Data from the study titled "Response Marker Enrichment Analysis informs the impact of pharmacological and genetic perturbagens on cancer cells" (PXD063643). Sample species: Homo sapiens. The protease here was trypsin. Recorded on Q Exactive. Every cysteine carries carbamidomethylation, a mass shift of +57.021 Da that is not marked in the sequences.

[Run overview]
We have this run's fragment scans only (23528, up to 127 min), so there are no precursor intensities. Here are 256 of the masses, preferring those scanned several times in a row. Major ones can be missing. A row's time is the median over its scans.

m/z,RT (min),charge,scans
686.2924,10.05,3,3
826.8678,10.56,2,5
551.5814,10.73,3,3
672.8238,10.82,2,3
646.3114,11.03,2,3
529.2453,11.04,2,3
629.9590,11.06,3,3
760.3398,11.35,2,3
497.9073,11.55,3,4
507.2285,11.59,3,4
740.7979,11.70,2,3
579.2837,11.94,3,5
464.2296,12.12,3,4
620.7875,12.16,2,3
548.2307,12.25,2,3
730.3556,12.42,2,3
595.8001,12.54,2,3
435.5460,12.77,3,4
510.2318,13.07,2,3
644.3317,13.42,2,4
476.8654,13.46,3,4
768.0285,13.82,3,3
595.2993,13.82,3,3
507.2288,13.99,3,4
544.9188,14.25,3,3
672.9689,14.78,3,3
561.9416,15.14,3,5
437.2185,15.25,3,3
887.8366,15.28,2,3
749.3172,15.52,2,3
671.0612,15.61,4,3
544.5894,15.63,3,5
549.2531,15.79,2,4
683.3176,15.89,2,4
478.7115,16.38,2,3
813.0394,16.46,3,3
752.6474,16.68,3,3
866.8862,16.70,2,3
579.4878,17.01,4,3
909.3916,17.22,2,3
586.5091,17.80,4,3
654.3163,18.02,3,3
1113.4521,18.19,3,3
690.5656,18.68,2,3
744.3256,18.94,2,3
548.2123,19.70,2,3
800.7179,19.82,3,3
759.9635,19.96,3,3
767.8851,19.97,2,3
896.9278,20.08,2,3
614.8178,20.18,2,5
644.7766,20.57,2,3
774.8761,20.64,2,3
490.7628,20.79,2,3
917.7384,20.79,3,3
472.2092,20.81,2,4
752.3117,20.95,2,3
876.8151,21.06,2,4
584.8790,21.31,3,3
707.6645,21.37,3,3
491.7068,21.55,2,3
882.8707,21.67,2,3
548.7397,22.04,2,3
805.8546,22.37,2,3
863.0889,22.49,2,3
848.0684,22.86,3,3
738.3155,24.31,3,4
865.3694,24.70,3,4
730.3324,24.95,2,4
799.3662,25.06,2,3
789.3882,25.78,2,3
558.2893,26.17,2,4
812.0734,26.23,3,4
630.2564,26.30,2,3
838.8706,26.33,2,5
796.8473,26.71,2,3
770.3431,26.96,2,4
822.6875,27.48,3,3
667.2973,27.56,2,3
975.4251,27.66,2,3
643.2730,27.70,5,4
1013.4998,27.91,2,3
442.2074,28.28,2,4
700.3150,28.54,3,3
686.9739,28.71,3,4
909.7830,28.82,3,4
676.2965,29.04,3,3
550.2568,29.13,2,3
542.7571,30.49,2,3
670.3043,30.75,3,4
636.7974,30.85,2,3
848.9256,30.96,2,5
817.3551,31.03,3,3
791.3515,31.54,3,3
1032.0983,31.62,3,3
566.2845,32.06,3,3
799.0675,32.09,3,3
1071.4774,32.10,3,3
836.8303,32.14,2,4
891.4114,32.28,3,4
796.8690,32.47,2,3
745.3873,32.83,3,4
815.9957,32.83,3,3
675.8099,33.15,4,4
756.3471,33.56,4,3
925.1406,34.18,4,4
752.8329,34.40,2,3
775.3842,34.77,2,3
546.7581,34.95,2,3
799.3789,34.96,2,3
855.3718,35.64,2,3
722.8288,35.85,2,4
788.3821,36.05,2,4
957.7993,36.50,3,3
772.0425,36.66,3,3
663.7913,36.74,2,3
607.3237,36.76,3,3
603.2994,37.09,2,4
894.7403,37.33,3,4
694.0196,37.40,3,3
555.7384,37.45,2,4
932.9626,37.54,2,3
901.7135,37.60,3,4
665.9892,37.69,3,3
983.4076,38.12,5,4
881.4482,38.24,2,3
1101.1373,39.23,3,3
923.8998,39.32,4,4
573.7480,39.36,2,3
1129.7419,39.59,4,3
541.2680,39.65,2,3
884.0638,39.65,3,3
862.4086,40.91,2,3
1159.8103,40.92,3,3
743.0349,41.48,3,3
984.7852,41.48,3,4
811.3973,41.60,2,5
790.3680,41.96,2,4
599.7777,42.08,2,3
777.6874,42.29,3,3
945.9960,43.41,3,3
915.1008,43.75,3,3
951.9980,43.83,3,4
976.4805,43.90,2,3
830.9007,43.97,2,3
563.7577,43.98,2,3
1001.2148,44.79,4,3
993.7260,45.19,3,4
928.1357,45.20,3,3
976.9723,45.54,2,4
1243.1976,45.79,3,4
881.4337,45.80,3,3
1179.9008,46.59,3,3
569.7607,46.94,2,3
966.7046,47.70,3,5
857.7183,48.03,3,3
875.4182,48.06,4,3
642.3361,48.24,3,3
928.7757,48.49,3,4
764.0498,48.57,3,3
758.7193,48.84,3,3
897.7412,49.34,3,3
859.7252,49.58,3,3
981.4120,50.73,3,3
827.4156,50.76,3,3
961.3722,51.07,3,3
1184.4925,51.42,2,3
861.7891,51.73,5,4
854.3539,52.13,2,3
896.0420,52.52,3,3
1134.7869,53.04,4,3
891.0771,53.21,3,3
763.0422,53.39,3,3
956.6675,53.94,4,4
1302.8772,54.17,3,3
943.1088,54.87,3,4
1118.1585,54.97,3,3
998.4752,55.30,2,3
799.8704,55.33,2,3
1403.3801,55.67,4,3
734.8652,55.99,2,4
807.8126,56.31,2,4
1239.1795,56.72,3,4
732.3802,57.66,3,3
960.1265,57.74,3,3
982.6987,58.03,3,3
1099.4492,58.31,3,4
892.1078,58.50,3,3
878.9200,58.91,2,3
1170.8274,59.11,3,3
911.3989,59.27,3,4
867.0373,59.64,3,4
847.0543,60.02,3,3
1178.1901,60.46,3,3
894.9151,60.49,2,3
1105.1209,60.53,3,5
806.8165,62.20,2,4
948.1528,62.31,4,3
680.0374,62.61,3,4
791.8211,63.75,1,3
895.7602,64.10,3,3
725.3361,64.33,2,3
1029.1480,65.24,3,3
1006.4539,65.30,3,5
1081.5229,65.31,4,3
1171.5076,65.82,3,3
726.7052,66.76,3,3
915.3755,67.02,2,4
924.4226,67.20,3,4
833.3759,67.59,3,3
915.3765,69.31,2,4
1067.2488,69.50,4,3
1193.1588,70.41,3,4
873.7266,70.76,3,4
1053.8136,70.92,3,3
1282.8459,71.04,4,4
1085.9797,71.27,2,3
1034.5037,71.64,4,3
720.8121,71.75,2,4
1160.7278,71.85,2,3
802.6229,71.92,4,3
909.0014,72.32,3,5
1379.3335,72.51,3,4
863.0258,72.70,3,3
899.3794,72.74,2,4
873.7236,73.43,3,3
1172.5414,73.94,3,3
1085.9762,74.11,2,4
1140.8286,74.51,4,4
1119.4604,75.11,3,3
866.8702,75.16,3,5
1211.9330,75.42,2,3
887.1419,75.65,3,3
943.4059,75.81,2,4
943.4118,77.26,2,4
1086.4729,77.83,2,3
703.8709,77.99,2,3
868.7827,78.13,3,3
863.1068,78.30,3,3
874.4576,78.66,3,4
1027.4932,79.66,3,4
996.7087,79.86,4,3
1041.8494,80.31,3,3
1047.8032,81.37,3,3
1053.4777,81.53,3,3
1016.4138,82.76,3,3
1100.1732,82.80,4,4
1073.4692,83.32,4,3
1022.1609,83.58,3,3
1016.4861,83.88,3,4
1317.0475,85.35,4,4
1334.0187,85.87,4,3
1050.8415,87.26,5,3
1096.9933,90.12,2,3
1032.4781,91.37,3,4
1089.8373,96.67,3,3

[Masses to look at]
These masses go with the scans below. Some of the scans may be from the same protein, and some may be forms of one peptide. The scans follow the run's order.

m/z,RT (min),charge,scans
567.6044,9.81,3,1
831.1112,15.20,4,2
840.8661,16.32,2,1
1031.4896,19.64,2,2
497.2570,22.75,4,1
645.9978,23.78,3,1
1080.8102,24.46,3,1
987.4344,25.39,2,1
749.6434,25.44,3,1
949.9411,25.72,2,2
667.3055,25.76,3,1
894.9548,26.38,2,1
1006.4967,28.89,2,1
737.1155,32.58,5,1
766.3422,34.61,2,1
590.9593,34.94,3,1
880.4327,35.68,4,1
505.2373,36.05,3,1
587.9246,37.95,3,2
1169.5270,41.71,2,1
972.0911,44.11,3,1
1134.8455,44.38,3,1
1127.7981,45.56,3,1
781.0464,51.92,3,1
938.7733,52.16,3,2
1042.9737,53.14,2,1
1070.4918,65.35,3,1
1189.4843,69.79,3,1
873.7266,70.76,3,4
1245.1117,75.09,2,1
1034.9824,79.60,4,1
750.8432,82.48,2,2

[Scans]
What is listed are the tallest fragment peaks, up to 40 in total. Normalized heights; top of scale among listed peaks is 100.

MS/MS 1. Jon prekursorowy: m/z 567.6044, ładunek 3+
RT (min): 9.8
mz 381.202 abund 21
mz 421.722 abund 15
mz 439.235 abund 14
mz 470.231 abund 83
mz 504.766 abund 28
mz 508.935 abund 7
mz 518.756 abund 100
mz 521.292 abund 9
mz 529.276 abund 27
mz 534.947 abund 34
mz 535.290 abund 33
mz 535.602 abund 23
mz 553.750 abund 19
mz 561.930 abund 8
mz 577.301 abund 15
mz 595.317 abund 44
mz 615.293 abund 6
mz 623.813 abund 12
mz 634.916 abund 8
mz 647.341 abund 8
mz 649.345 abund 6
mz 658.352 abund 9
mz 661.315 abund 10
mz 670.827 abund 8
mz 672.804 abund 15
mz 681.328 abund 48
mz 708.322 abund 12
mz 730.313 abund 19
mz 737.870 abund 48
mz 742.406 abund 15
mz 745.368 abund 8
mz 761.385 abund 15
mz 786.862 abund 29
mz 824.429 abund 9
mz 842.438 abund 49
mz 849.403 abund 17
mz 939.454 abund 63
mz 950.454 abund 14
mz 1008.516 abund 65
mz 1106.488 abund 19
Peak assignments:
b7-H3PO4++: 381.202
y8++: 421.722
y10-H3PO4++: 504.766
y5: 521.292
prec-H3PO4+++: 534.947
y10++: 553.750
prec-NH3+++: 561.930
b5-H2O: 577.301
b5: 595.317
y12-H3PO4++: 623.813
y6: 658.352
y12++: 672.804
y13-H3PO4++: 681.328
y13++: 730.313
y14-H3PO4++: 737.870
b7-H3PO4: 761.385
y14++: 786.862
y8-H2O: 824.429
y8: 842.438
y10-H3PO4: 1008.516
y10: 1106.488
Top hit: KIDTHPS[Phospho]PSHSSTVK (99%)

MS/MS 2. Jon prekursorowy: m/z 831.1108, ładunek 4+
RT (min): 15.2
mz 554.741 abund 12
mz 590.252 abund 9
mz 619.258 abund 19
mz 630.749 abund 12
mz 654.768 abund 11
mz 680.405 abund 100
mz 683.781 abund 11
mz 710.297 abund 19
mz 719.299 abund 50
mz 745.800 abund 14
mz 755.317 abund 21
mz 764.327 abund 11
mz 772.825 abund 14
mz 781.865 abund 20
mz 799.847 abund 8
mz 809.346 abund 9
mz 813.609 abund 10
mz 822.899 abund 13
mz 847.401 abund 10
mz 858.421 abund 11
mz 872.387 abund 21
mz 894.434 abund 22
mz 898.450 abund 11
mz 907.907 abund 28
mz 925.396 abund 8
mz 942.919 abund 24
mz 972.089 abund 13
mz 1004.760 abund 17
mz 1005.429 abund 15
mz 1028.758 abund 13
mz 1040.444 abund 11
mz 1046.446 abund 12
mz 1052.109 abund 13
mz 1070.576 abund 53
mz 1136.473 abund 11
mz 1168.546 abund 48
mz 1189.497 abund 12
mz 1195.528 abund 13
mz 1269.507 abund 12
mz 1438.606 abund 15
Peak assignments:
b12++: 554.741
b13++: 590.252
b14++: 654.768
y6: 680.405
b15-H2O++: 710.297
b15++: 719.299
b16-H2O++: 745.800
y14++: 799.847
y16-H3PO4++: 822.899
y7: 847.401
y17-H3PO4++: 858.421
y18++: 942.919
y10-H3PO4: 1070.576
y10: 1168.546
Top hit: APAASEGNHTDGAEEAAGSCAQAPSHS[Phospho]PPNKPK (85%)

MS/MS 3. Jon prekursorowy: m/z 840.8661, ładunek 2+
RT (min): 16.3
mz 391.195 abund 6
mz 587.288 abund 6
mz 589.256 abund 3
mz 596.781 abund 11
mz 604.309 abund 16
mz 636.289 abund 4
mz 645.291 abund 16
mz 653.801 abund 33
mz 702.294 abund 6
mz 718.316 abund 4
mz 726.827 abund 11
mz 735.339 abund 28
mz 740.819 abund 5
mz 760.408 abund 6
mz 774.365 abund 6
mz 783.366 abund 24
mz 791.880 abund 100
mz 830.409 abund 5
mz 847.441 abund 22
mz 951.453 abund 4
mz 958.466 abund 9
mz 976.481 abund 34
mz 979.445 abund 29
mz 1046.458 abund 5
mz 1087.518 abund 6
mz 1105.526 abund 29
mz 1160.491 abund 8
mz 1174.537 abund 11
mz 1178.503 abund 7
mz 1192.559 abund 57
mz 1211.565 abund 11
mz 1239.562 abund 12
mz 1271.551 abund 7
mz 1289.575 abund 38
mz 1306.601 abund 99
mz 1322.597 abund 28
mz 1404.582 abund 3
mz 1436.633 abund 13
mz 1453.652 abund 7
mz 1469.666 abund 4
Peak assignments:
b3: 391.195
b5-H2O: 589.256
y10-H3PO4++: 596.781
y5-H3PO4: 604.309
y11-H3PO4++: 653.801
y5: 702.294
b6-H2O: 718.316
y12-H3PO4++: 735.339
y6-H3PO4: 760.408
prec-H3PO4++: 791.880
y7-H3PO4: 847.441
a8: 951.453
y8-H3PO4: 976.481
b8: 979.445
y9-H3PO4: 1105.526
y10-H3PO4: 1192.559
a10: 1211.565
b10: 1239.562
y11-H3PO4: 1306.601
b11-H3PO4: 1322.597
y11: 1404.582
b12-H3PO4: 1436.633
y12-H3PO4: 1469.666
Top hit: LYNSEESRPYT[Phospho]NK (99%)

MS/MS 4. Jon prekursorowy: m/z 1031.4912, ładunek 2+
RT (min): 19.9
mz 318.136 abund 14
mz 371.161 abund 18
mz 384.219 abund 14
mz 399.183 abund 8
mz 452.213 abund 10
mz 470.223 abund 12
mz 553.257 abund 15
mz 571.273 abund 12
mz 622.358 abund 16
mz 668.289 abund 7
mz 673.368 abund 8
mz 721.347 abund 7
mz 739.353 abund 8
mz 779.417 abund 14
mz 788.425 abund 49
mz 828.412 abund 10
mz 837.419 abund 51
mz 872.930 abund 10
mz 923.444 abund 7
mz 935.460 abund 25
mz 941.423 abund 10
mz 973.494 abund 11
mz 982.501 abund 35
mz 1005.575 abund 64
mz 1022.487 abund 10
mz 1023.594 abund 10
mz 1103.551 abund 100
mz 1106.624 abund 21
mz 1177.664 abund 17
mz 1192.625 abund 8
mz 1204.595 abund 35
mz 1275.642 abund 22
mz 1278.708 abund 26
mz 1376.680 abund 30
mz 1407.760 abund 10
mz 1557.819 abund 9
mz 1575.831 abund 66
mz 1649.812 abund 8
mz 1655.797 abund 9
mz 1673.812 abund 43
Peak assignments:
b4-H2O: 371.161
y4-H3PO4: 384.219
PAETA internal: 470.223
PAETAT internal: 571.273
PAPVEK internal: 622.358
b7-H2O: 668.289
y16-H3PO4++: 788.425
y16-H2O++: 828.412
y16++: 837.419
y17++: 872.930
y18++: 923.444
y8: 935.460
b10-H2O: 941.423
prec-H3PO4++: 982.501
y10-H3PO4: 1005.575
prec-H2O++: 1022.487
y10: 1103.551
y11-H3PO4: 1106.624
y12-H3PO4: 1177.664
y11: 1204.595
y12: 1275.642
y13-H3PO4: 1278.708
y13: 1376.680
y14-H3PO4: 1407.760
y16-H3PO4: 1575.831
b17-H3PO4: 1649.812
y16-H2O: 1655.797
y16: 1673.812
Top hit: SETAPAETATPAPVEKS[Phospho]PAK (99%)

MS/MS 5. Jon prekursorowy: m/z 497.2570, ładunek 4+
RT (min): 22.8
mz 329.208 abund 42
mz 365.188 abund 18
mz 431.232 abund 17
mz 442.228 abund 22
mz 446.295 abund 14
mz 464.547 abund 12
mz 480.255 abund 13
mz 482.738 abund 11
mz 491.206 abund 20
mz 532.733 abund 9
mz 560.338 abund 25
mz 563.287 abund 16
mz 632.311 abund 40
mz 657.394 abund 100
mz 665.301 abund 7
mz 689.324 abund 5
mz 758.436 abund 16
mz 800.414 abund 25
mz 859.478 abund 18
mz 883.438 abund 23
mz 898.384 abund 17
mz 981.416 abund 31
Peak assignments:
b8-H3PO4++: 431.232
y4: 446.295
y5: 560.338
PPRPD internal: 563.287
y6: 657.394
b12++: 665.301
y7: 758.436
y8: 859.478
Top hit: TKPPRPDS[Phospho]PATTPNISVK (70%) or T[Phospho]KPPRPDSPATTPNISVK (20%)

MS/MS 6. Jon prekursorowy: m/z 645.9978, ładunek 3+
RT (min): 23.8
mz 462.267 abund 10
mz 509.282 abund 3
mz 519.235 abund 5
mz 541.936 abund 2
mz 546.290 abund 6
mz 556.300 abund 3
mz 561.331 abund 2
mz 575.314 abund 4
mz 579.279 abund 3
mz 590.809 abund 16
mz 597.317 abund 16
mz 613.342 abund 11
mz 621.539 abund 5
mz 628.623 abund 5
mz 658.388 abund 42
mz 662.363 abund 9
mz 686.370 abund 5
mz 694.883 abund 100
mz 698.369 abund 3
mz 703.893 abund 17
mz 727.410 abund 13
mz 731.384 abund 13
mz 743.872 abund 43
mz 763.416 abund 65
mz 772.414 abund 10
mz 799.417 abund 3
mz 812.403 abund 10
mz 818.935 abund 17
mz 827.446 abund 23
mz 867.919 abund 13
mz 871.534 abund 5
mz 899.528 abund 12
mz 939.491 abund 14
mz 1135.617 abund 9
Peak assignments:
y4: 462.267
y9++: 519.235
y14+++: 541.936
b10++: 556.300
y5: 561.331
b11-H3PO4++: 590.809
prec-H3PO4+++: 613.342
y6: 658.388
PRPVPD internal: 662.363
b6-NH3: 686.370
y13-H3PO4++: 694.883
y7-H3PO4: 727.410
y13++: 743.872
y14-H3PO4++: 763.416
y14++: 812.403
y15-H3PO4++: 827.446
y15-NH3++: 867.919
b8: 899.528
y9-H3PO4: 939.491
y11-H3PO4: 1135.617
Top hit: ALQHPRPVPDS[Phospho]PVSVTR (99%)

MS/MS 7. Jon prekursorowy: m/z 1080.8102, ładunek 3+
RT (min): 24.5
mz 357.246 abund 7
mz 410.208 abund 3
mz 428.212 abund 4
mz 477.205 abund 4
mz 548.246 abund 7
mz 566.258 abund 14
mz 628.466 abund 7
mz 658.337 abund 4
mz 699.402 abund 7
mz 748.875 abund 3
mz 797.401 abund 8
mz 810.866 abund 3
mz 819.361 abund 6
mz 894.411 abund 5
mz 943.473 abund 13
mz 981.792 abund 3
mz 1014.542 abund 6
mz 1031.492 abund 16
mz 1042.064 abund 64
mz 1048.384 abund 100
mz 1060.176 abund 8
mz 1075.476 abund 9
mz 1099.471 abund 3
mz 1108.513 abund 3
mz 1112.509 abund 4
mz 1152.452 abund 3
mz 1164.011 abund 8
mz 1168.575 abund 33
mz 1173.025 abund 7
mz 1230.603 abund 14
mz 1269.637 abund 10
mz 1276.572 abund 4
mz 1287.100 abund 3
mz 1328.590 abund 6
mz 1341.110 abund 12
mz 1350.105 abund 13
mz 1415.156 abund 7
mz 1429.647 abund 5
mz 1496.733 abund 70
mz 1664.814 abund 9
Peak assignments:
y3: 357.246
b4-H2O: 410.208
b4: 428.212
y10-NH3++: 548.246
y7-H3PO4: 699.402
y16-H3PO4++: 810.866
b14++: 819.361
y10-H3PO4: 1014.542
b20-H2O++: 1099.471
y21-H3PO4++: 1108.513
y10: 1112.509
y22-H3PO4++: 1173.025
y12-H3PO4: 1230.603
y12: 1328.590
b25-H2O++: 1350.105
y13: 1429.647
Top hit: EANLQQNEEKNHSDSSTSESEVSSVS[Phospho]PLK (45%) or EANLQQNEEKNHSDSSTSESEVS[Phospho]SVSPLK (20%) or EANLQQNEEKNHSDSSTSESEVSS[Phospho]VSPLK (15%) or EANLQQNEEKNHSDSSTSES[Phospho]EVSSVSPLK (10%)

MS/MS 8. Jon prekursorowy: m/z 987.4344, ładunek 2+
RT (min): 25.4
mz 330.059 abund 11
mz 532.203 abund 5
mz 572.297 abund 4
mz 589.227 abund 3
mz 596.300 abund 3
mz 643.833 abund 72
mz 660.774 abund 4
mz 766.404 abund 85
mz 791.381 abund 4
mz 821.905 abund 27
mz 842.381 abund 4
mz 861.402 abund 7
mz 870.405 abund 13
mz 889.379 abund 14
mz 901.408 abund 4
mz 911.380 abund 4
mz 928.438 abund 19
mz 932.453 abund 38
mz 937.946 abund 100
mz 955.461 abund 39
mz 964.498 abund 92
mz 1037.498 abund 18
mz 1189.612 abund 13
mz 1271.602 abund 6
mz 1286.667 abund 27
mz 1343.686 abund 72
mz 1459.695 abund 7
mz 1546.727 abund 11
Peak assignments:
y4: 572.297
y11++: 643.833
y6: 766.404
y15++: 821.905
prec-H3PO4++: 937.946
y8: 964.498
y10: 1189.612
y11: 1286.667
y12: 1343.686
Top hit: Y[Phospho]SPSN[Deamidated]GPPQPTPPPHYR via the M+1 peak (75%) or YS[Phospho]PSNGPPQPTPPPHYR via the M+2 peak (10%)

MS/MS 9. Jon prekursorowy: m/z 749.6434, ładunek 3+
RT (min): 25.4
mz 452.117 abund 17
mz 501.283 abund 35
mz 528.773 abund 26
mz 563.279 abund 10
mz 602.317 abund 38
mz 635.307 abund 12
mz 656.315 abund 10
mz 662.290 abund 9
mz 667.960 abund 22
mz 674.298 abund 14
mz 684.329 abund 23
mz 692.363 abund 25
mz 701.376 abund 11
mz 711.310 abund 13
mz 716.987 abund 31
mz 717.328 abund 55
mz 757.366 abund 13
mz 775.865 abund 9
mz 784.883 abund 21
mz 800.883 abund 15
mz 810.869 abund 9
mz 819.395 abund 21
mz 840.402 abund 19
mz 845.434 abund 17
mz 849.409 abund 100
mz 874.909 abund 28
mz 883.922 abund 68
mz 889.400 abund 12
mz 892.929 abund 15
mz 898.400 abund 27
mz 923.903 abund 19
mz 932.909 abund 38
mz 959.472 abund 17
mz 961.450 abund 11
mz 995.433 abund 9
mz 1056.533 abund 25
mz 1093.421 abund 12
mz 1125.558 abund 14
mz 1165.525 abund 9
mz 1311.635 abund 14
Peak assignments:
y9++: 528.773
y10-H3PO4++: 563.279
y5: 602.317
y11-H3PO4++: 656.315
prec-H3PO4+++: 716.987
y6: 717.328
y13-H3PO4++: 757.366
y14-H3PO4++: 800.883
y7: 845.434
y15-H3PO4++: 849.409
y15-H2O++: 889.400
y15++: 898.400
y16-H3PO4++: 932.909
y8: 959.472
y9: 1056.533
b9-H3PO4: 1093.421
y10-H3PO4: 1125.558
y11-H3PO4: 1311.635
Top hit: FHS[Phospho]PSTTWS[Phospho]PNKDTPQEK (98%)

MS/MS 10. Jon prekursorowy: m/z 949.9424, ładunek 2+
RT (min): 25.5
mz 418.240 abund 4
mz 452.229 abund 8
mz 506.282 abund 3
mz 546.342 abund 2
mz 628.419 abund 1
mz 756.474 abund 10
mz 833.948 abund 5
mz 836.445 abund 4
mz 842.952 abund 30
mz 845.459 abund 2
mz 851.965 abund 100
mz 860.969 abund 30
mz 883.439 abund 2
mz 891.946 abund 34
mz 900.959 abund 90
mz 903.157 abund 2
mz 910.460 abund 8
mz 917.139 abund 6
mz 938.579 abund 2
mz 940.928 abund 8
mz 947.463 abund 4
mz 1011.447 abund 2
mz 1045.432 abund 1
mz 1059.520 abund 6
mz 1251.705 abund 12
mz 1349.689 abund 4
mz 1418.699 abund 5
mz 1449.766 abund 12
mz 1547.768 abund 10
Peak assignments:
y4: 418.240
b4-H3PO4: 452.229
y5: 546.342
y7: 756.474
prec-H3PO4++: 900.959
y9-H3PO4: 938.579
prec-H2O++: 940.928
b9-H3PO4: 1045.432
y12-H3PO4: 1251.705
y12: 1349.689
y13-H3PO4: 1418.699
y14-H3PO4: 1547.768
Top hit: RPES[Phospho]PSEIS[Phospho]PIKGSVR (85%)

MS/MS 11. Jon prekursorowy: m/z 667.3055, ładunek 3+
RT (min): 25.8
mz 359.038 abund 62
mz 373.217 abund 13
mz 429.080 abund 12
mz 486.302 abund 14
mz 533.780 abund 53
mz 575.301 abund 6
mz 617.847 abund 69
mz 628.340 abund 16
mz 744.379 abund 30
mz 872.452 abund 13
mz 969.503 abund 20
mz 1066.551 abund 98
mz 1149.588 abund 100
Peak assignments:
y3: 373.217
y4: 486.302
y9++: 533.780
y10-H3PO4++: 575.301
y6: 744.379
y7: 872.452
y8: 969.503
y9: 1066.551
y10-H3PO4: 1149.588
Top hit: FSDSTSKT[Phospho]PPQEELPTR (80%)

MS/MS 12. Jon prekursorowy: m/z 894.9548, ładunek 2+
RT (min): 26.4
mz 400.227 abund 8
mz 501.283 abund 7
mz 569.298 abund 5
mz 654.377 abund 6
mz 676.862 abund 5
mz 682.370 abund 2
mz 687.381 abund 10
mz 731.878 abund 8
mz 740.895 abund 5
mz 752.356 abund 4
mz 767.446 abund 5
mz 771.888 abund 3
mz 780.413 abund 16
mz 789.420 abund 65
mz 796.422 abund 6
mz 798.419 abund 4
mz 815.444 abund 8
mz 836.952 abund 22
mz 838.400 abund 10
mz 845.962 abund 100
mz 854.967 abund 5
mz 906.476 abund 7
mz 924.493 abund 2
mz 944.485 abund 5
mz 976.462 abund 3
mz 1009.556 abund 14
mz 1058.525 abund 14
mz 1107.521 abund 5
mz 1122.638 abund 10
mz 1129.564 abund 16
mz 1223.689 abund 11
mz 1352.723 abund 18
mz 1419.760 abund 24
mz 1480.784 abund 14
Peak assignments:
b5: 569.298
y6-H3PO4: 654.377
y12-H3PO4++: 676.862
b6: 682.370
y13-H3PO4++: 740.895
y6: 752.356
y7-H3PO4: 767.446
y14-H3PO4++: 789.420
b7: 796.422
y14++: 838.400
prec-H3PO4++: 845.962
b8-H2O: 906.476
b8: 924.493
y8-NH3: 976.462
y9-H3PO4: 1009.556
y9: 1107.521
y10-H3PO4: 1122.638
y11-H3PO4: 1223.689
y12-H3PO4: 1352.723
b13-H3PO4: 1419.760
y13-H3PO4: 1480.784
Top hit: IPQETLNQINKAS[Phospho]PR (99%)

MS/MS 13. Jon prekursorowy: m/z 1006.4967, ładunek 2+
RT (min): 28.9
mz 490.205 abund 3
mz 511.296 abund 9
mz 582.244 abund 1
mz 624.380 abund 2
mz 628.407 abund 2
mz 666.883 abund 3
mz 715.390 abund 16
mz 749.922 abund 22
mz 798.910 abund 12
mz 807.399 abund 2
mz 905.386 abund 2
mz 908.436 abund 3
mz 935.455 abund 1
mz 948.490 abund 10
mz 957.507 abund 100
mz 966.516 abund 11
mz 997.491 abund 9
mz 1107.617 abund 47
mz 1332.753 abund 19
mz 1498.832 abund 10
Peak assignments:
PS[Phospho]PK internal: 490.205
y5: 511.296
b6-H3PO4: 582.244
y6: 624.380
y13++: 666.883
y15-H3PO4++: 749.922
y15++: 798.910
b8-H3PO4: 807.399
prec-H3PO4++: 957.507
prec-H2O++: 997.491
y11: 1107.617
y13: 1332.753
y15-H3PO4: 1498.832
Top hit: ASQEPS[Phospho]PKPGTEVIPAAPR (90%)

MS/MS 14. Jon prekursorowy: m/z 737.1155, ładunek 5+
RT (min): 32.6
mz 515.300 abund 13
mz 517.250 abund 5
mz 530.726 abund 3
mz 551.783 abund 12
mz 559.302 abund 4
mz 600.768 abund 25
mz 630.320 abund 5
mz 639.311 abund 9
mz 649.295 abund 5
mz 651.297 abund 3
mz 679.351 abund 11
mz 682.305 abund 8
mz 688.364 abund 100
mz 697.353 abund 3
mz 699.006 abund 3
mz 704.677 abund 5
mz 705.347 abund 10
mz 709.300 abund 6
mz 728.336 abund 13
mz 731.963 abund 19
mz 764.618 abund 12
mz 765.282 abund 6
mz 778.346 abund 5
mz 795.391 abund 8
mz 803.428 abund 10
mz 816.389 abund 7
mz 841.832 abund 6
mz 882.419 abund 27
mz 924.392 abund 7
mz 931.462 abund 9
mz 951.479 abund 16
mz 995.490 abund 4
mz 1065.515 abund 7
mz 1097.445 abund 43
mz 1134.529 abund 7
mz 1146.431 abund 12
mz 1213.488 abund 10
Peak assignments:
y4: 515.300
y9++: 530.726
PHAPGV internal: 559.302
y5: 630.320
b12++: 639.311
PEDAVH internal: 649.295
y20+++: 764.618
b8: 803.428
y7: 816.389
y15-H3PO4++: 841.832
b18++: 951.479
y20-H3PO4++: 1097.445
y20++: 1146.431
Top hit: MLPHAPGVQM[Oxidation]QAIPEDAVHEDS[Phospho]GDEDGEDPDKR (80%) or M[Oxidation]LPHAPGVQMQAIPEDAVHEDS[Phospho]GDEDGEDPDKR (5%)

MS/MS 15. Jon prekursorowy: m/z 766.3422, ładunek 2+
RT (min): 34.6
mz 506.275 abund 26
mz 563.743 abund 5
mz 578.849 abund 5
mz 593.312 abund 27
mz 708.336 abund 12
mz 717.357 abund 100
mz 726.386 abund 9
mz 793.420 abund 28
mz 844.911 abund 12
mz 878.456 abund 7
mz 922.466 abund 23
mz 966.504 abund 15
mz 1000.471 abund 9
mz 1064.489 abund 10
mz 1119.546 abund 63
Peak assignments:
y4: 506.275
y5: 593.312
prec-H3PO4++: 717.357
y7: 793.420
y8: 922.466
y11-H3PO4: 1119.546
Top hit: VSQGS[Phospho]AESLSPSFR (90%)

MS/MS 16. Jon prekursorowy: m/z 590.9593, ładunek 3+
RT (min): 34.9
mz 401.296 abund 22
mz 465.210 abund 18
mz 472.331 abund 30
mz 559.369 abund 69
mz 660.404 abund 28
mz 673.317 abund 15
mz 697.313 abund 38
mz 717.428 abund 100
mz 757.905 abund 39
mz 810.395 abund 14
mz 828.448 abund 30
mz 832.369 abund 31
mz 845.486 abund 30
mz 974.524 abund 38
Peak assignments:
y4: 472.331
y6: 660.404
y7: 717.428
y8: 845.486
y9: 974.524
Top hit: SAS[Phospho]TEKLEQGTSALIR (50%) or SAST[Phospho]EKLEQGTSALIR (35%) or S[Phospho]ASTEKLEQGTSALIR (5%)

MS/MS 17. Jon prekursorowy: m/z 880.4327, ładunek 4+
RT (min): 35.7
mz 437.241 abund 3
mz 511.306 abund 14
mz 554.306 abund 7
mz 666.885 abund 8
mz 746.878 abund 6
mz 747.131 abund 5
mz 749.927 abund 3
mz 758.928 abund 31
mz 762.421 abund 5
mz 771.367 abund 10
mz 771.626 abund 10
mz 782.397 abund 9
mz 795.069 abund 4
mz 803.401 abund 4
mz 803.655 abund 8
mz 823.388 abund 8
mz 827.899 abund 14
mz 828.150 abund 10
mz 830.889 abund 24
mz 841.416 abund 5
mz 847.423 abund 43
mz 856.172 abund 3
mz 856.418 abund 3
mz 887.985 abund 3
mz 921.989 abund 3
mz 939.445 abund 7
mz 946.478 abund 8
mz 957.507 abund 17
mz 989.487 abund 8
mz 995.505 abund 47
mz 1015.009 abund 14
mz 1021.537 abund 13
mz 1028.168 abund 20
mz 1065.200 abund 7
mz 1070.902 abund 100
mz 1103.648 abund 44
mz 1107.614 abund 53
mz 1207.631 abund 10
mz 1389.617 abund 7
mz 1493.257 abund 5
Compared with scan 13, this peptide measures about 1506.72 Da heavier. The peaks in common include that scan's y5, y11 and y13++.
Peak assignments:
b4: 437.241
y5: 511.306
y11++: 554.306
y13++: 666.885
y15-H2O++: 749.927
y15++: 758.928
y31++++: 827.899
y31++++ iso1: 828.150
y32++++: 856.172
y32++++ iso1: 856.418
y18-H3PO4++: 921.989
y19-H3PO4++: 957.507
y20-H3PO4++: 1021.537
y29+++: 1028.168
y11: 1107.614
y24-H3PO4++: 1207.631
b26-H2O++: 1389.617
Top hit: PLPEPSEQEGESVKAS[Phospho]QEPSPKPGTEVIPAAPR (65%) or PLPEPSEQEGESVKASQEPS[Phospho]PKPGTEVIPAAPR (20%)

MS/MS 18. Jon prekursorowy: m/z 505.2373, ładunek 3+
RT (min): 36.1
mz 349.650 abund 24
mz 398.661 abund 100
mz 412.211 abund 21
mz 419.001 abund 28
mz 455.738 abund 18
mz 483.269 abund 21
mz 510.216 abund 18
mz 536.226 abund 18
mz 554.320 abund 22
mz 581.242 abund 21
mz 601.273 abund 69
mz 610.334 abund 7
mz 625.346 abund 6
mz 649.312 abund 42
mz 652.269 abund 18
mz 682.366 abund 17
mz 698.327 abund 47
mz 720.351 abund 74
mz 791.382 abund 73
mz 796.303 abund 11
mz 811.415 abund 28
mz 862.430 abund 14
Peak assignments:
y5-H3PO4: 483.269
y4: 510.216
b5: 536.226
y5: 581.242
y7-H3PO4: 625.346
b6: 649.312
y6: 652.269
b7: 720.351
b8: 791.382
b9: 862.430
Top hit: [Acetyl]-MHPAGLAAAAAGT[Phospho]PR (99%)

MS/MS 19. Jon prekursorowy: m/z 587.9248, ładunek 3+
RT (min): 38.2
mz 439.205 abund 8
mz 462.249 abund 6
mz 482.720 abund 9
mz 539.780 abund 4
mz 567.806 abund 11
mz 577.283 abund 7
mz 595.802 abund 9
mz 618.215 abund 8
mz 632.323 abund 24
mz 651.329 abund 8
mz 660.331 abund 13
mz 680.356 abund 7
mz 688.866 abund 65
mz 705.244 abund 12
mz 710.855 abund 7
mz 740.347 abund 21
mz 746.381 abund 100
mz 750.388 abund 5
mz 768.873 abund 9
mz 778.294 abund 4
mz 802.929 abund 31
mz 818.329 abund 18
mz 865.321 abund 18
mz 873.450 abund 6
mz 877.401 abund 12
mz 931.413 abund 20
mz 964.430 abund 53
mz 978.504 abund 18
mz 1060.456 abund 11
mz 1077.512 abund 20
Peak assignments:
y7++: 439.205
y4: 462.249
y8++: 482.720
y5: 577.283
y10++: 595.802
y11-H2O++: 651.329
y11++: 660.331
y12++: 710.855
y6: 740.347
y7: 877.401
y8: 964.430
y9: 1077.512
Top hit: S[Phospho]SSTELLSHYDSDIK (40%) or SS[Phospho]STELLSHYDSDIK (35%) or SSS[Phospho]TELLSHYDSDIK (20%)

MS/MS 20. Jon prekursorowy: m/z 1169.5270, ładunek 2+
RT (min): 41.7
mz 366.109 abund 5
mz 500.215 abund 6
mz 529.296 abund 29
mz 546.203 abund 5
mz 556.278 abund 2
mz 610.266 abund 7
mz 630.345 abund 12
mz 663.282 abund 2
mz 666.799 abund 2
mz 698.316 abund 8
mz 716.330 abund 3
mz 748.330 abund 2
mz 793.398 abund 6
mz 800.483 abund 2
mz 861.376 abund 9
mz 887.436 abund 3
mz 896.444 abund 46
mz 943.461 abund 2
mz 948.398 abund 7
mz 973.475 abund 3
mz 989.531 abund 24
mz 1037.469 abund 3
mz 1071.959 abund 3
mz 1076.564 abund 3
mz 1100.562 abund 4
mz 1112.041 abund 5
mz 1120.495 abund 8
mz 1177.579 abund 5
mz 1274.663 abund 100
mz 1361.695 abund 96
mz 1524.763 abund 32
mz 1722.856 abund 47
Peak assignments:
PTS[Phospho] internal: 366.109
y5: 529.296
y6: 630.345
b7-H3PO4: 716.330
y17-H3PO4++: 896.444
y9: 989.531
y10: 1076.564
y12: 1274.663
y13: 1361.695
y14: 1524.763
y16: 1722.856
Top hit: YSPTS[Phospho]PTYSPTSPVYTPTSPK (70%) or YS[Phospho]PTSPTYSPTSPVYTPTSPK (25%)

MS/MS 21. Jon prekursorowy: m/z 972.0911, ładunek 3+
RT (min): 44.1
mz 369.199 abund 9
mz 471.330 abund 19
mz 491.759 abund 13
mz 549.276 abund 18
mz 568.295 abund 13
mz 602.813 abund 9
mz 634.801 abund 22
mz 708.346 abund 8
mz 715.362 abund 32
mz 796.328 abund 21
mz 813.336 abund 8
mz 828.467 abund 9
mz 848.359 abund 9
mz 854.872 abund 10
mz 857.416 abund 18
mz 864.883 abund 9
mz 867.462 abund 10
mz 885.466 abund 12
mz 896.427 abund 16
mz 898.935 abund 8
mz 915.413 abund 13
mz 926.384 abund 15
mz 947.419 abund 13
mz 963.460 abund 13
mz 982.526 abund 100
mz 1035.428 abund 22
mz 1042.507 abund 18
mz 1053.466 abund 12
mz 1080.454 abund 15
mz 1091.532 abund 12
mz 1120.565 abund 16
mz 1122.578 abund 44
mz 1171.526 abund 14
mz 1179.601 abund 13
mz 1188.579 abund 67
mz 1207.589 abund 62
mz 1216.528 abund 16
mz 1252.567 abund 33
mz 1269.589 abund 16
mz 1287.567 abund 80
Peak assignments:
y3: 369.199
y9++: 491.759
y5: 568.295
y6: 715.362
y8: 885.466
y18++: 947.419
y9: 982.526
y20-H2O++: 1053.466
y11-H3PO4: 1122.578
Top hit: EIAATCSGTEWGQSSGAAS[Phospho]PGLFQAGHR via the M+1 peak (85%)

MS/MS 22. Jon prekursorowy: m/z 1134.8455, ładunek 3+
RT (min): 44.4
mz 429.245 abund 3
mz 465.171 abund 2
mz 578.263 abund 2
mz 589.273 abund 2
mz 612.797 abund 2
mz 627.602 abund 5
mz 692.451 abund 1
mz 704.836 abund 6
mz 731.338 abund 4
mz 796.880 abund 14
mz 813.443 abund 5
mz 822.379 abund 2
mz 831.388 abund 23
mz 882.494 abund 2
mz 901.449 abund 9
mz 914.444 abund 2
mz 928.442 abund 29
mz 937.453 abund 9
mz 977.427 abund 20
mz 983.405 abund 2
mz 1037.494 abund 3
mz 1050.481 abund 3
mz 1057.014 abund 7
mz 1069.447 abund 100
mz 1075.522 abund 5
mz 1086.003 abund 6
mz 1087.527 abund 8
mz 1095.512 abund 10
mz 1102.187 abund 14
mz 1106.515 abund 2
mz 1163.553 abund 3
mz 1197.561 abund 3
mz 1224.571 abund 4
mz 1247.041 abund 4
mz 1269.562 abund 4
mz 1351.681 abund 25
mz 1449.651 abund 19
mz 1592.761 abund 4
Peak assignments:
b4: 429.245
y7: 589.273
y13++: 612.797
y15++: 704.836
y9: 731.338
y17++: 796.880
b8: 813.443
b16++: 822.379
y18-H3PO4++: 831.388
y11: 901.449
y20-H3PO4++: 928.442
y20++: 977.427
y23-H3PO4++: 1057.014
y12: 1087.527
prec-H3PO4+++: 1102.187
y13: 1224.571
b14-H3PO4: 1351.681
b14: 1449.651
y17: 1592.761
Top hit: KKGDGVLDS[Phospho]PDSGLPPS[Phospho]PSPSHWGLAAGGGGGER (85%)

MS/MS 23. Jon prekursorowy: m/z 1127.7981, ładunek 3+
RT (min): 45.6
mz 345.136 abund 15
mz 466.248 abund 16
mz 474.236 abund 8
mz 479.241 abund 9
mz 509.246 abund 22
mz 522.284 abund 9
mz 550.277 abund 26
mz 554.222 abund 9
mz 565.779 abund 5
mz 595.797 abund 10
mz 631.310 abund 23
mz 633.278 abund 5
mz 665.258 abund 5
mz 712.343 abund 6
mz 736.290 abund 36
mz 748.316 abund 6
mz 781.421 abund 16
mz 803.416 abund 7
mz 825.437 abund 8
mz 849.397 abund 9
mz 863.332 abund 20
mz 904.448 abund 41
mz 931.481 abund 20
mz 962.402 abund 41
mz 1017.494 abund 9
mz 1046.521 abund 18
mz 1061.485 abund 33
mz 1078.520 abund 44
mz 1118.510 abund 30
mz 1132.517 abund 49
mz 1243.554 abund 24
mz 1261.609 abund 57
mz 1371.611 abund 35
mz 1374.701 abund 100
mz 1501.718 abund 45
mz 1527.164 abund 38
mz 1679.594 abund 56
Peak assignments:
b9++: 466.248
b4: 479.241
a5: 522.284
b5: 550.277
b11++: 595.797
b12++: 631.310
b8: 803.416
b16-H2O++: 849.397
b9: 931.481
b12: 1261.609
b13: 1374.701
b29-H3PO4++: 1527.164
Top hit: MLPHAPGVQMQAIPEDAVHEDS[Phospho]GDEDGEDPD (90%)

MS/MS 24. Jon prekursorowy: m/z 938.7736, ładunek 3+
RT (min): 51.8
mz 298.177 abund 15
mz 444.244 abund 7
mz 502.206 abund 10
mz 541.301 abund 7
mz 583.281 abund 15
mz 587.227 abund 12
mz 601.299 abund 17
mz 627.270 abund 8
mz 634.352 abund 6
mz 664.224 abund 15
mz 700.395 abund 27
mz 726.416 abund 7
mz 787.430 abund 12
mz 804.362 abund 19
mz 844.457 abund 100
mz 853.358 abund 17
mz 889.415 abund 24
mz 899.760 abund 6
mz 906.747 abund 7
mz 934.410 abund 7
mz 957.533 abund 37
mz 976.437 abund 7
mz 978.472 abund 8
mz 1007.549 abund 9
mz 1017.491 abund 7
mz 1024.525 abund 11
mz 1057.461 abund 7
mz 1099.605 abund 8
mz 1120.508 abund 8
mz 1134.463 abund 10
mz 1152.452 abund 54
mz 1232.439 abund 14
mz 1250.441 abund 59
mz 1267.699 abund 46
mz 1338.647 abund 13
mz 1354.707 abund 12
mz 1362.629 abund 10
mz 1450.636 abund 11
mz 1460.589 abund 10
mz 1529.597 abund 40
Peak assignments:
PLS internal: 298.177
y13-H2O++: 541.301
y15++: 634.352
y8: 700.395
y9: 787.430
y10: 844.457
y11: 957.533
y13: 1099.605
b11-H3PO4: 1152.452
b11-H2O: 1232.439
b11: 1250.441
y15: 1267.699
y16: 1354.707
b13: 1460.589
b14-H2O: 1529.597
Top hit: T[Phospho]EN[Deamidated]GTCPSPPQPLSPAAALGSGSAAAVPK (70%) or TENGTCPS[Phospho]PPQPLSPAAALGSGSAAAVPK via the M+1 peak (5%) or T[Phospho]ENGTCPSPPQ[Deamidated]PLSPAAALGSGSAAAVPK (5%)

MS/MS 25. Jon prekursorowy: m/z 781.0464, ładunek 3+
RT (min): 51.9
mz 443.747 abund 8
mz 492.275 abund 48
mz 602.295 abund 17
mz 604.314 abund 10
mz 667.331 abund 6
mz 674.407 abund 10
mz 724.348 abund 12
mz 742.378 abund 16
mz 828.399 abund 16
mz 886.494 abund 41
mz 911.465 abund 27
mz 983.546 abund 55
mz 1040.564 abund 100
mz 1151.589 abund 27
Peak assignments:
y8++: 443.747
y9++: 492.275
b7-H3PO4: 667.331
y6: 674.407
y8: 886.494
b9-H3PO4: 911.465
y9: 983.546
y10: 1040.564
y11-NH3: 1151.589
Top hit: GSKS[Phospho]PDLLMYQGPPDTAEIIK via the M+1 peak (70%) or GS[Phospho]KSPDLLMYQGPPDTAEIIK via the M+1 peak (15%)

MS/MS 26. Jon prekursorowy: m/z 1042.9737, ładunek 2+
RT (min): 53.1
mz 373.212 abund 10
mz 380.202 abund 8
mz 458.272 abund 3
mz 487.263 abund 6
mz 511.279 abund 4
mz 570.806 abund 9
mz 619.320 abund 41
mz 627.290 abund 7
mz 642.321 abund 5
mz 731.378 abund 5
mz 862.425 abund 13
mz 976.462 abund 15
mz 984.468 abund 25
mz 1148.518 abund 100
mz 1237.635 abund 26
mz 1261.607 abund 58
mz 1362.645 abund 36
Peak assignments:
y3: 373.212
y4: 487.263
y6: 731.378
y7: 862.425
b9-H2O: 976.462
y10: 1148.518
y11: 1261.607
y12: 1362.645
Top hit: LLS[Phospho]NSQTLGNDMLMNTPR (55%) or LLSNS[Phospho]QTLGNDMLMNTPR (35%)

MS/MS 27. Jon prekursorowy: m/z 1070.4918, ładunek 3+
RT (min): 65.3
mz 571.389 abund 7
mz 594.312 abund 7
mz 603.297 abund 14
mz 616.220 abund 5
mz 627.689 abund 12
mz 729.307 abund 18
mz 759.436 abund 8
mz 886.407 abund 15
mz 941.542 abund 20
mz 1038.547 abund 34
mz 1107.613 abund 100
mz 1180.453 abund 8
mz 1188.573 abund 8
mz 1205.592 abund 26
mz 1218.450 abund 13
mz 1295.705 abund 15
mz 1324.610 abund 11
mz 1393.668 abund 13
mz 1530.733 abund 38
Peak assignments:
y5: 571.389
y11++: 603.297
b6: 616.220
b7: 729.307
y9: 941.542
y11-H3PO4: 1107.613
y11-NH3: 1188.573
y11: 1205.592
y13-H3PO4: 1295.705
y13: 1393.668
Top hit: DPSSNDINGGM[Oxidation]EPTPSTVSTPS[Phospho]PSADLLGLR via the M+1 peak (45%) or DPSSNDIN[Deamidated]GGM[Oxidation]EPTPSTVSTPS[Phospho]PSADLLGLR (15%)

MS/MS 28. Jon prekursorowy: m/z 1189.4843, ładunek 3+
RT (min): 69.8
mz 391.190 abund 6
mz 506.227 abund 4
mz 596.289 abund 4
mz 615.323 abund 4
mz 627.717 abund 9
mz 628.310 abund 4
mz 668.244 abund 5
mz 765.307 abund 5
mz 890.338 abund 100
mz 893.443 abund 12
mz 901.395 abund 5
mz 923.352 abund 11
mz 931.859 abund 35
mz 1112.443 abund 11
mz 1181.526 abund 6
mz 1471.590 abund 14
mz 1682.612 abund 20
Peak assignments:
y3: 391.190
y4: 506.227
PPDQDD internal: 668.244
y6: 765.307
y15++: 890.338
y16-H3PO4++: 931.859
y9: 1112.443
y14: 1682.612
Top hit: YFDEEFTAQM[Oxidation]ITIT[Phospho]PPDQDDSMECVDSER via the M+1 peak (80%)

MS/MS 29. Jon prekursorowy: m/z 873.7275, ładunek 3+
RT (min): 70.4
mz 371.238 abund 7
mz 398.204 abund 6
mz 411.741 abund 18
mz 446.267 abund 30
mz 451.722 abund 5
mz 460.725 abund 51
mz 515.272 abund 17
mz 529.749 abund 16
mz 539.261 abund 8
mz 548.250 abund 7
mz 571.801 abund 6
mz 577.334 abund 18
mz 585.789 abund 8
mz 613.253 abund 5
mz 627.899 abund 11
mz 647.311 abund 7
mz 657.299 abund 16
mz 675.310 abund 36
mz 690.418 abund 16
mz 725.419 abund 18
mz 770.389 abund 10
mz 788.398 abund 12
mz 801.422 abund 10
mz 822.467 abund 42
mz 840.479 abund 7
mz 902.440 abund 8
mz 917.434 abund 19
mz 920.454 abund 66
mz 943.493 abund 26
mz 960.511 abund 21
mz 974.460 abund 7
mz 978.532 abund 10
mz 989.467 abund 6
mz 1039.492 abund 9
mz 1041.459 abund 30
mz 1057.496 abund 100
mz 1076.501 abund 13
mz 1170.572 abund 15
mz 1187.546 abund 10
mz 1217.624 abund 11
Peak assignments:
y8-H3PO4++: 411.741
y4: 446.267
y8-H2O++: 451.722
y8++: 460.725
y5-H3PO4: 515.272
b6-H3PO4: 577.334
y5: 613.253
b6-H2O: 657.299
b6: 675.310
b7-H3PO4: 690.418
y7-H3PO4: 725.419
b7-H2O: 770.389
b7: 788.398
y8-H3PO4: 822.467
y8-H2O: 902.440
b8: 917.434
y8: 920.454
b9: 974.460
y9-H3PO4: 989.467
b10-H2O: 1057.496
y10-H3PO4: 1076.501
b11-H2O: 1170.572
Top hit: TPS[Phospho]PLVLEGTIEQSS[Phospho]PPLS[Phospho]PTTK (55%) or TPS[Phospho]PLVLEGTIEQS[Phospho]SPPLS[Phospho]PTTK (15%) or T[Phospho]PSPLVLEGTIEQSS[Phospho]PPLS[Phospho]PTTK (10%)

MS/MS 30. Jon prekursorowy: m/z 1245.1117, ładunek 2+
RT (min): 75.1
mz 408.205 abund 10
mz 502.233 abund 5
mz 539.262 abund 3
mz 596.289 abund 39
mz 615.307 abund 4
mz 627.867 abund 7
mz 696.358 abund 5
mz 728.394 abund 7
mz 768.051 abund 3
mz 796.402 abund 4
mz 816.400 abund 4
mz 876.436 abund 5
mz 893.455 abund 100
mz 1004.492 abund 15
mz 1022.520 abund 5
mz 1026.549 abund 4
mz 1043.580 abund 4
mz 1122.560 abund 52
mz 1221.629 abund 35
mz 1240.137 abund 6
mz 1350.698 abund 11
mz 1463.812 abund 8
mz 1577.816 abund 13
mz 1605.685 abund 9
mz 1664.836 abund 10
Peak assignments:
y4: 539.262
y5: 596.289
b6-H3PO4: 615.307
b7-H3PO4: 728.394
y7: 796.402
y8-NH3: 876.436
y8: 893.455
y9-NH3: 1004.492
y10: 1122.560
y11: 1221.629
Top hit: LLDFGS[Phospho]LSNLQVTQPTVGMNFK (45%) or LLDFGSLS[Phospho]NLQVTQPTVGMNFK (45%)

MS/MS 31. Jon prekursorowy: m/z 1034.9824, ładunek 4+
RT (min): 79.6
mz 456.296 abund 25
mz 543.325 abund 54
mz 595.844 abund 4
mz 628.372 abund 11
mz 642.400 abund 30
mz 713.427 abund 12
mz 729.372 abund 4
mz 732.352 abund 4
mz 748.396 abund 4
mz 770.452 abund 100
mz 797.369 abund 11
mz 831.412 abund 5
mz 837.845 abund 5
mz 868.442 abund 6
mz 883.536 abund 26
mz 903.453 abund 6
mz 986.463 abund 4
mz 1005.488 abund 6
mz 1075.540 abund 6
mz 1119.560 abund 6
Peak assignments:
y4: 456.296
y5: 543.325
y6: 642.400
y7: 713.427
b8: 732.352
y8: 770.452
b9: 831.412
y9: 883.536
Top hit: AGSSSLTQVTDLAPSLHDLDNIFDNS[Phospho]DDDELGAVSPALR via the M+1 peak (20%) or AGSSSLTQVTDLAPS[Phospho]LHDLDNIFDNSDDDELGAVSPALR via the M+1 peak (20%) or AGSSSLTQVT[Phospho]DLAPSLHDLDNIFDNSDDDELGAVSPALR via the M+1 peak (10%)

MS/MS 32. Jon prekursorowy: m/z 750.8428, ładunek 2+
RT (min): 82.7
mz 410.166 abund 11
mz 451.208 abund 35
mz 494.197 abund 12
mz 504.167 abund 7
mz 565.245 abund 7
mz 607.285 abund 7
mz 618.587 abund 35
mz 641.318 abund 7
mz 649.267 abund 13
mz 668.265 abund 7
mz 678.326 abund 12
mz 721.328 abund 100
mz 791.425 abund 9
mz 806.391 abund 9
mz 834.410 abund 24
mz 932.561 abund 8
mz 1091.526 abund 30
Peak assignments:
y3: 410.166
b3: 451.208
y5-H2O: 649.267
b6: 721.328
b7: 834.410
b9: 1091.526
Top hit: [Carbamyl]-LFM[Oxidation]AQALQEYNN (35%)

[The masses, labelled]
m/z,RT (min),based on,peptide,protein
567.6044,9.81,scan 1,KIDTHPS[Phospho]PSHSSTVK,THOC2
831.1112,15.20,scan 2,APAASEGNHTDGAEEAAGSCAQAPSHS[Phospho]PPNKPK,BAP1
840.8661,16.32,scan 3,LYNSEESRPYT[Phospho]NK,CDK12
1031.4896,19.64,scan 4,SETAPAETATPAPVEKS[Phospho]PAK,H1-5
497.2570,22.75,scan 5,TKPPRPDS[Phospho]PATTPNISVK (site uncertain),ELF1
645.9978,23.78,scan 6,ALQHPRPVPDS[Phospho]PVSVTR,SLC26A6
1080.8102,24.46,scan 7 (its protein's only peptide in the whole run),EANLQQNEEKNHSDSSTSESEVSSVS[Phospho]PLK (site uncertain),PPP4R2 (rests on one peptide)
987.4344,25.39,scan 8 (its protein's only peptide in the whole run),Y[Phospho]SPSN[Deamidated]GPPQPTPPPHYR via the M+1 peak (modification uncertain),CBFA2T3 (rests on one peptide)
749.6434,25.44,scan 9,FHS[Phospho]PSTTWS[Phospho]PNKDTPQEK,SCAF11
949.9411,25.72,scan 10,RPES[Phospho]PSEIS[Phospho]PIKGSVR,WAPL
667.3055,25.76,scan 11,FSDSTSKT[Phospho]PPQEELPTR (uncertain),"RBBP8, if the peptide is right"
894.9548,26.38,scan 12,IPQETLNQINKAS[Phospho]PR,SSR1
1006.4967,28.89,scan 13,ASQEPS[Phospho]PKPGTEVIPAAPR,FLYWCH2
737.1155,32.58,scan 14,MLPHAPGVQM[Oxidation]QAIPEDAVHEDS[Phospho]GDEDGEDPDKR (site uncertain),HDAC2
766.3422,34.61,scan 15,VSQGS[Phospho]AESLSPSFR,PRAG1
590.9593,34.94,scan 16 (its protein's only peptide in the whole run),SAS[Phospho]TEKLEQGTSALIR (site uncertain),MAP7D3 (rests on one peptide)
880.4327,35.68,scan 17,PLPEPSEQEGESVKAS[Phospho]QEPSPKPGTEVIPAAPR (site uncertain),FLYWCH2
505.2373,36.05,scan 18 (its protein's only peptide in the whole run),[Acetyl]-MHPAGLAAAAAGT[Phospho]PR,YIF1B (rests on one peptide)
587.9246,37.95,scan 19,S[Phospho]SSTELLSHYDSDIK (site uncertain),ARHGAP15
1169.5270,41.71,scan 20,YSPTS[Phospho]PTYSPTSPVYTPTSPK (site uncertain),POLR2A
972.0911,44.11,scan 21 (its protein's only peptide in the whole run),EIAATCSGTEWGQSSGAAS[Phospho]PGLFQAGHR via the M+1 peak,NUMB (rests on one peptide)
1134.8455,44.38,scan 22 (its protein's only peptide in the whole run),KKGDGVLDS[Phospho]PDSGLPPS[Phospho]PSPSHWGLAAGGGGGER,RFLNB (rests on one peptide)
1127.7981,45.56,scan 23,MLPHAPGVQMQAIPEDAVHEDS[Phospho]GDEDGEDPD,HDAC2
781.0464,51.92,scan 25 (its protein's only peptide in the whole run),GSKS[Phospho]PDLLMYQGPPDTAEIIK via the M+1 peak (site uncertain),KGD4 (rests on one peptide)
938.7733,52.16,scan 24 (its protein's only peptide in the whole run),T[Phospho]EN[Deamidated]GTCPSPPQPLSPAAALGSGSAAAVPK (modification uncertain),FOXC1 (rests on one peptide)
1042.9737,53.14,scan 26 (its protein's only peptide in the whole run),LLS[Phospho]NSQTLGNDMLMNTPR (site uncertain),TIPIN (rests on one peptide)
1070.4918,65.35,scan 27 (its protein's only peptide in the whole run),DPSSNDINGGM[Oxidation]EPTPSTVSTPS[Phospho]PSADLLGLR via the M+1 peak (only a guess),"AP2A1, if the peptide is right (rests on one peptide)"
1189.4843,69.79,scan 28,YFDEEFTAQM[Oxidation]ITIT[Phospho]PPDQDDSMECVDSER via the M+1 peak (uncertain),"AKT1, if the peptide is right"
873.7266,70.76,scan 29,TPS[Phospho]PLVLEGTIEQSS[Phospho]PPLS[Phospho]PTTK (uncertain),"LSP1, if the peptide is right"
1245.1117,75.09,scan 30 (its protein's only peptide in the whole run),LLDFGS[Phospho]LSNLQVTQPTVGMNFK (site uncertain),RPS17 (rests on one peptide)
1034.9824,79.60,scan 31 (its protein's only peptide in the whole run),AGSSSLTQVTDLAPSLHDLDNIFDNS[Phospho]DDDELGAVSPALR via the M+1 peak (only a guess),"MED13L, if the peptide is right (rests on one peptide)"
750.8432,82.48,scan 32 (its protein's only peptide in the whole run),[Carbamyl]-LFM[Oxidation]AQALQEYNN (only a guess),"EIF3H, if the peptide is right (rests on one peptide)"

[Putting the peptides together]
- Scans 13 and 17: 2 peptides of FLYWCH family member 2 (FLYWCH2, Q96CP2). These scans cover residues 2-34 of its 140 residues.
- Scans 14 and 23: 2 peptides of Histone deacetylase 2 (HDAC2, Q92769). These scans cover residues 373-405 of its 488 residues.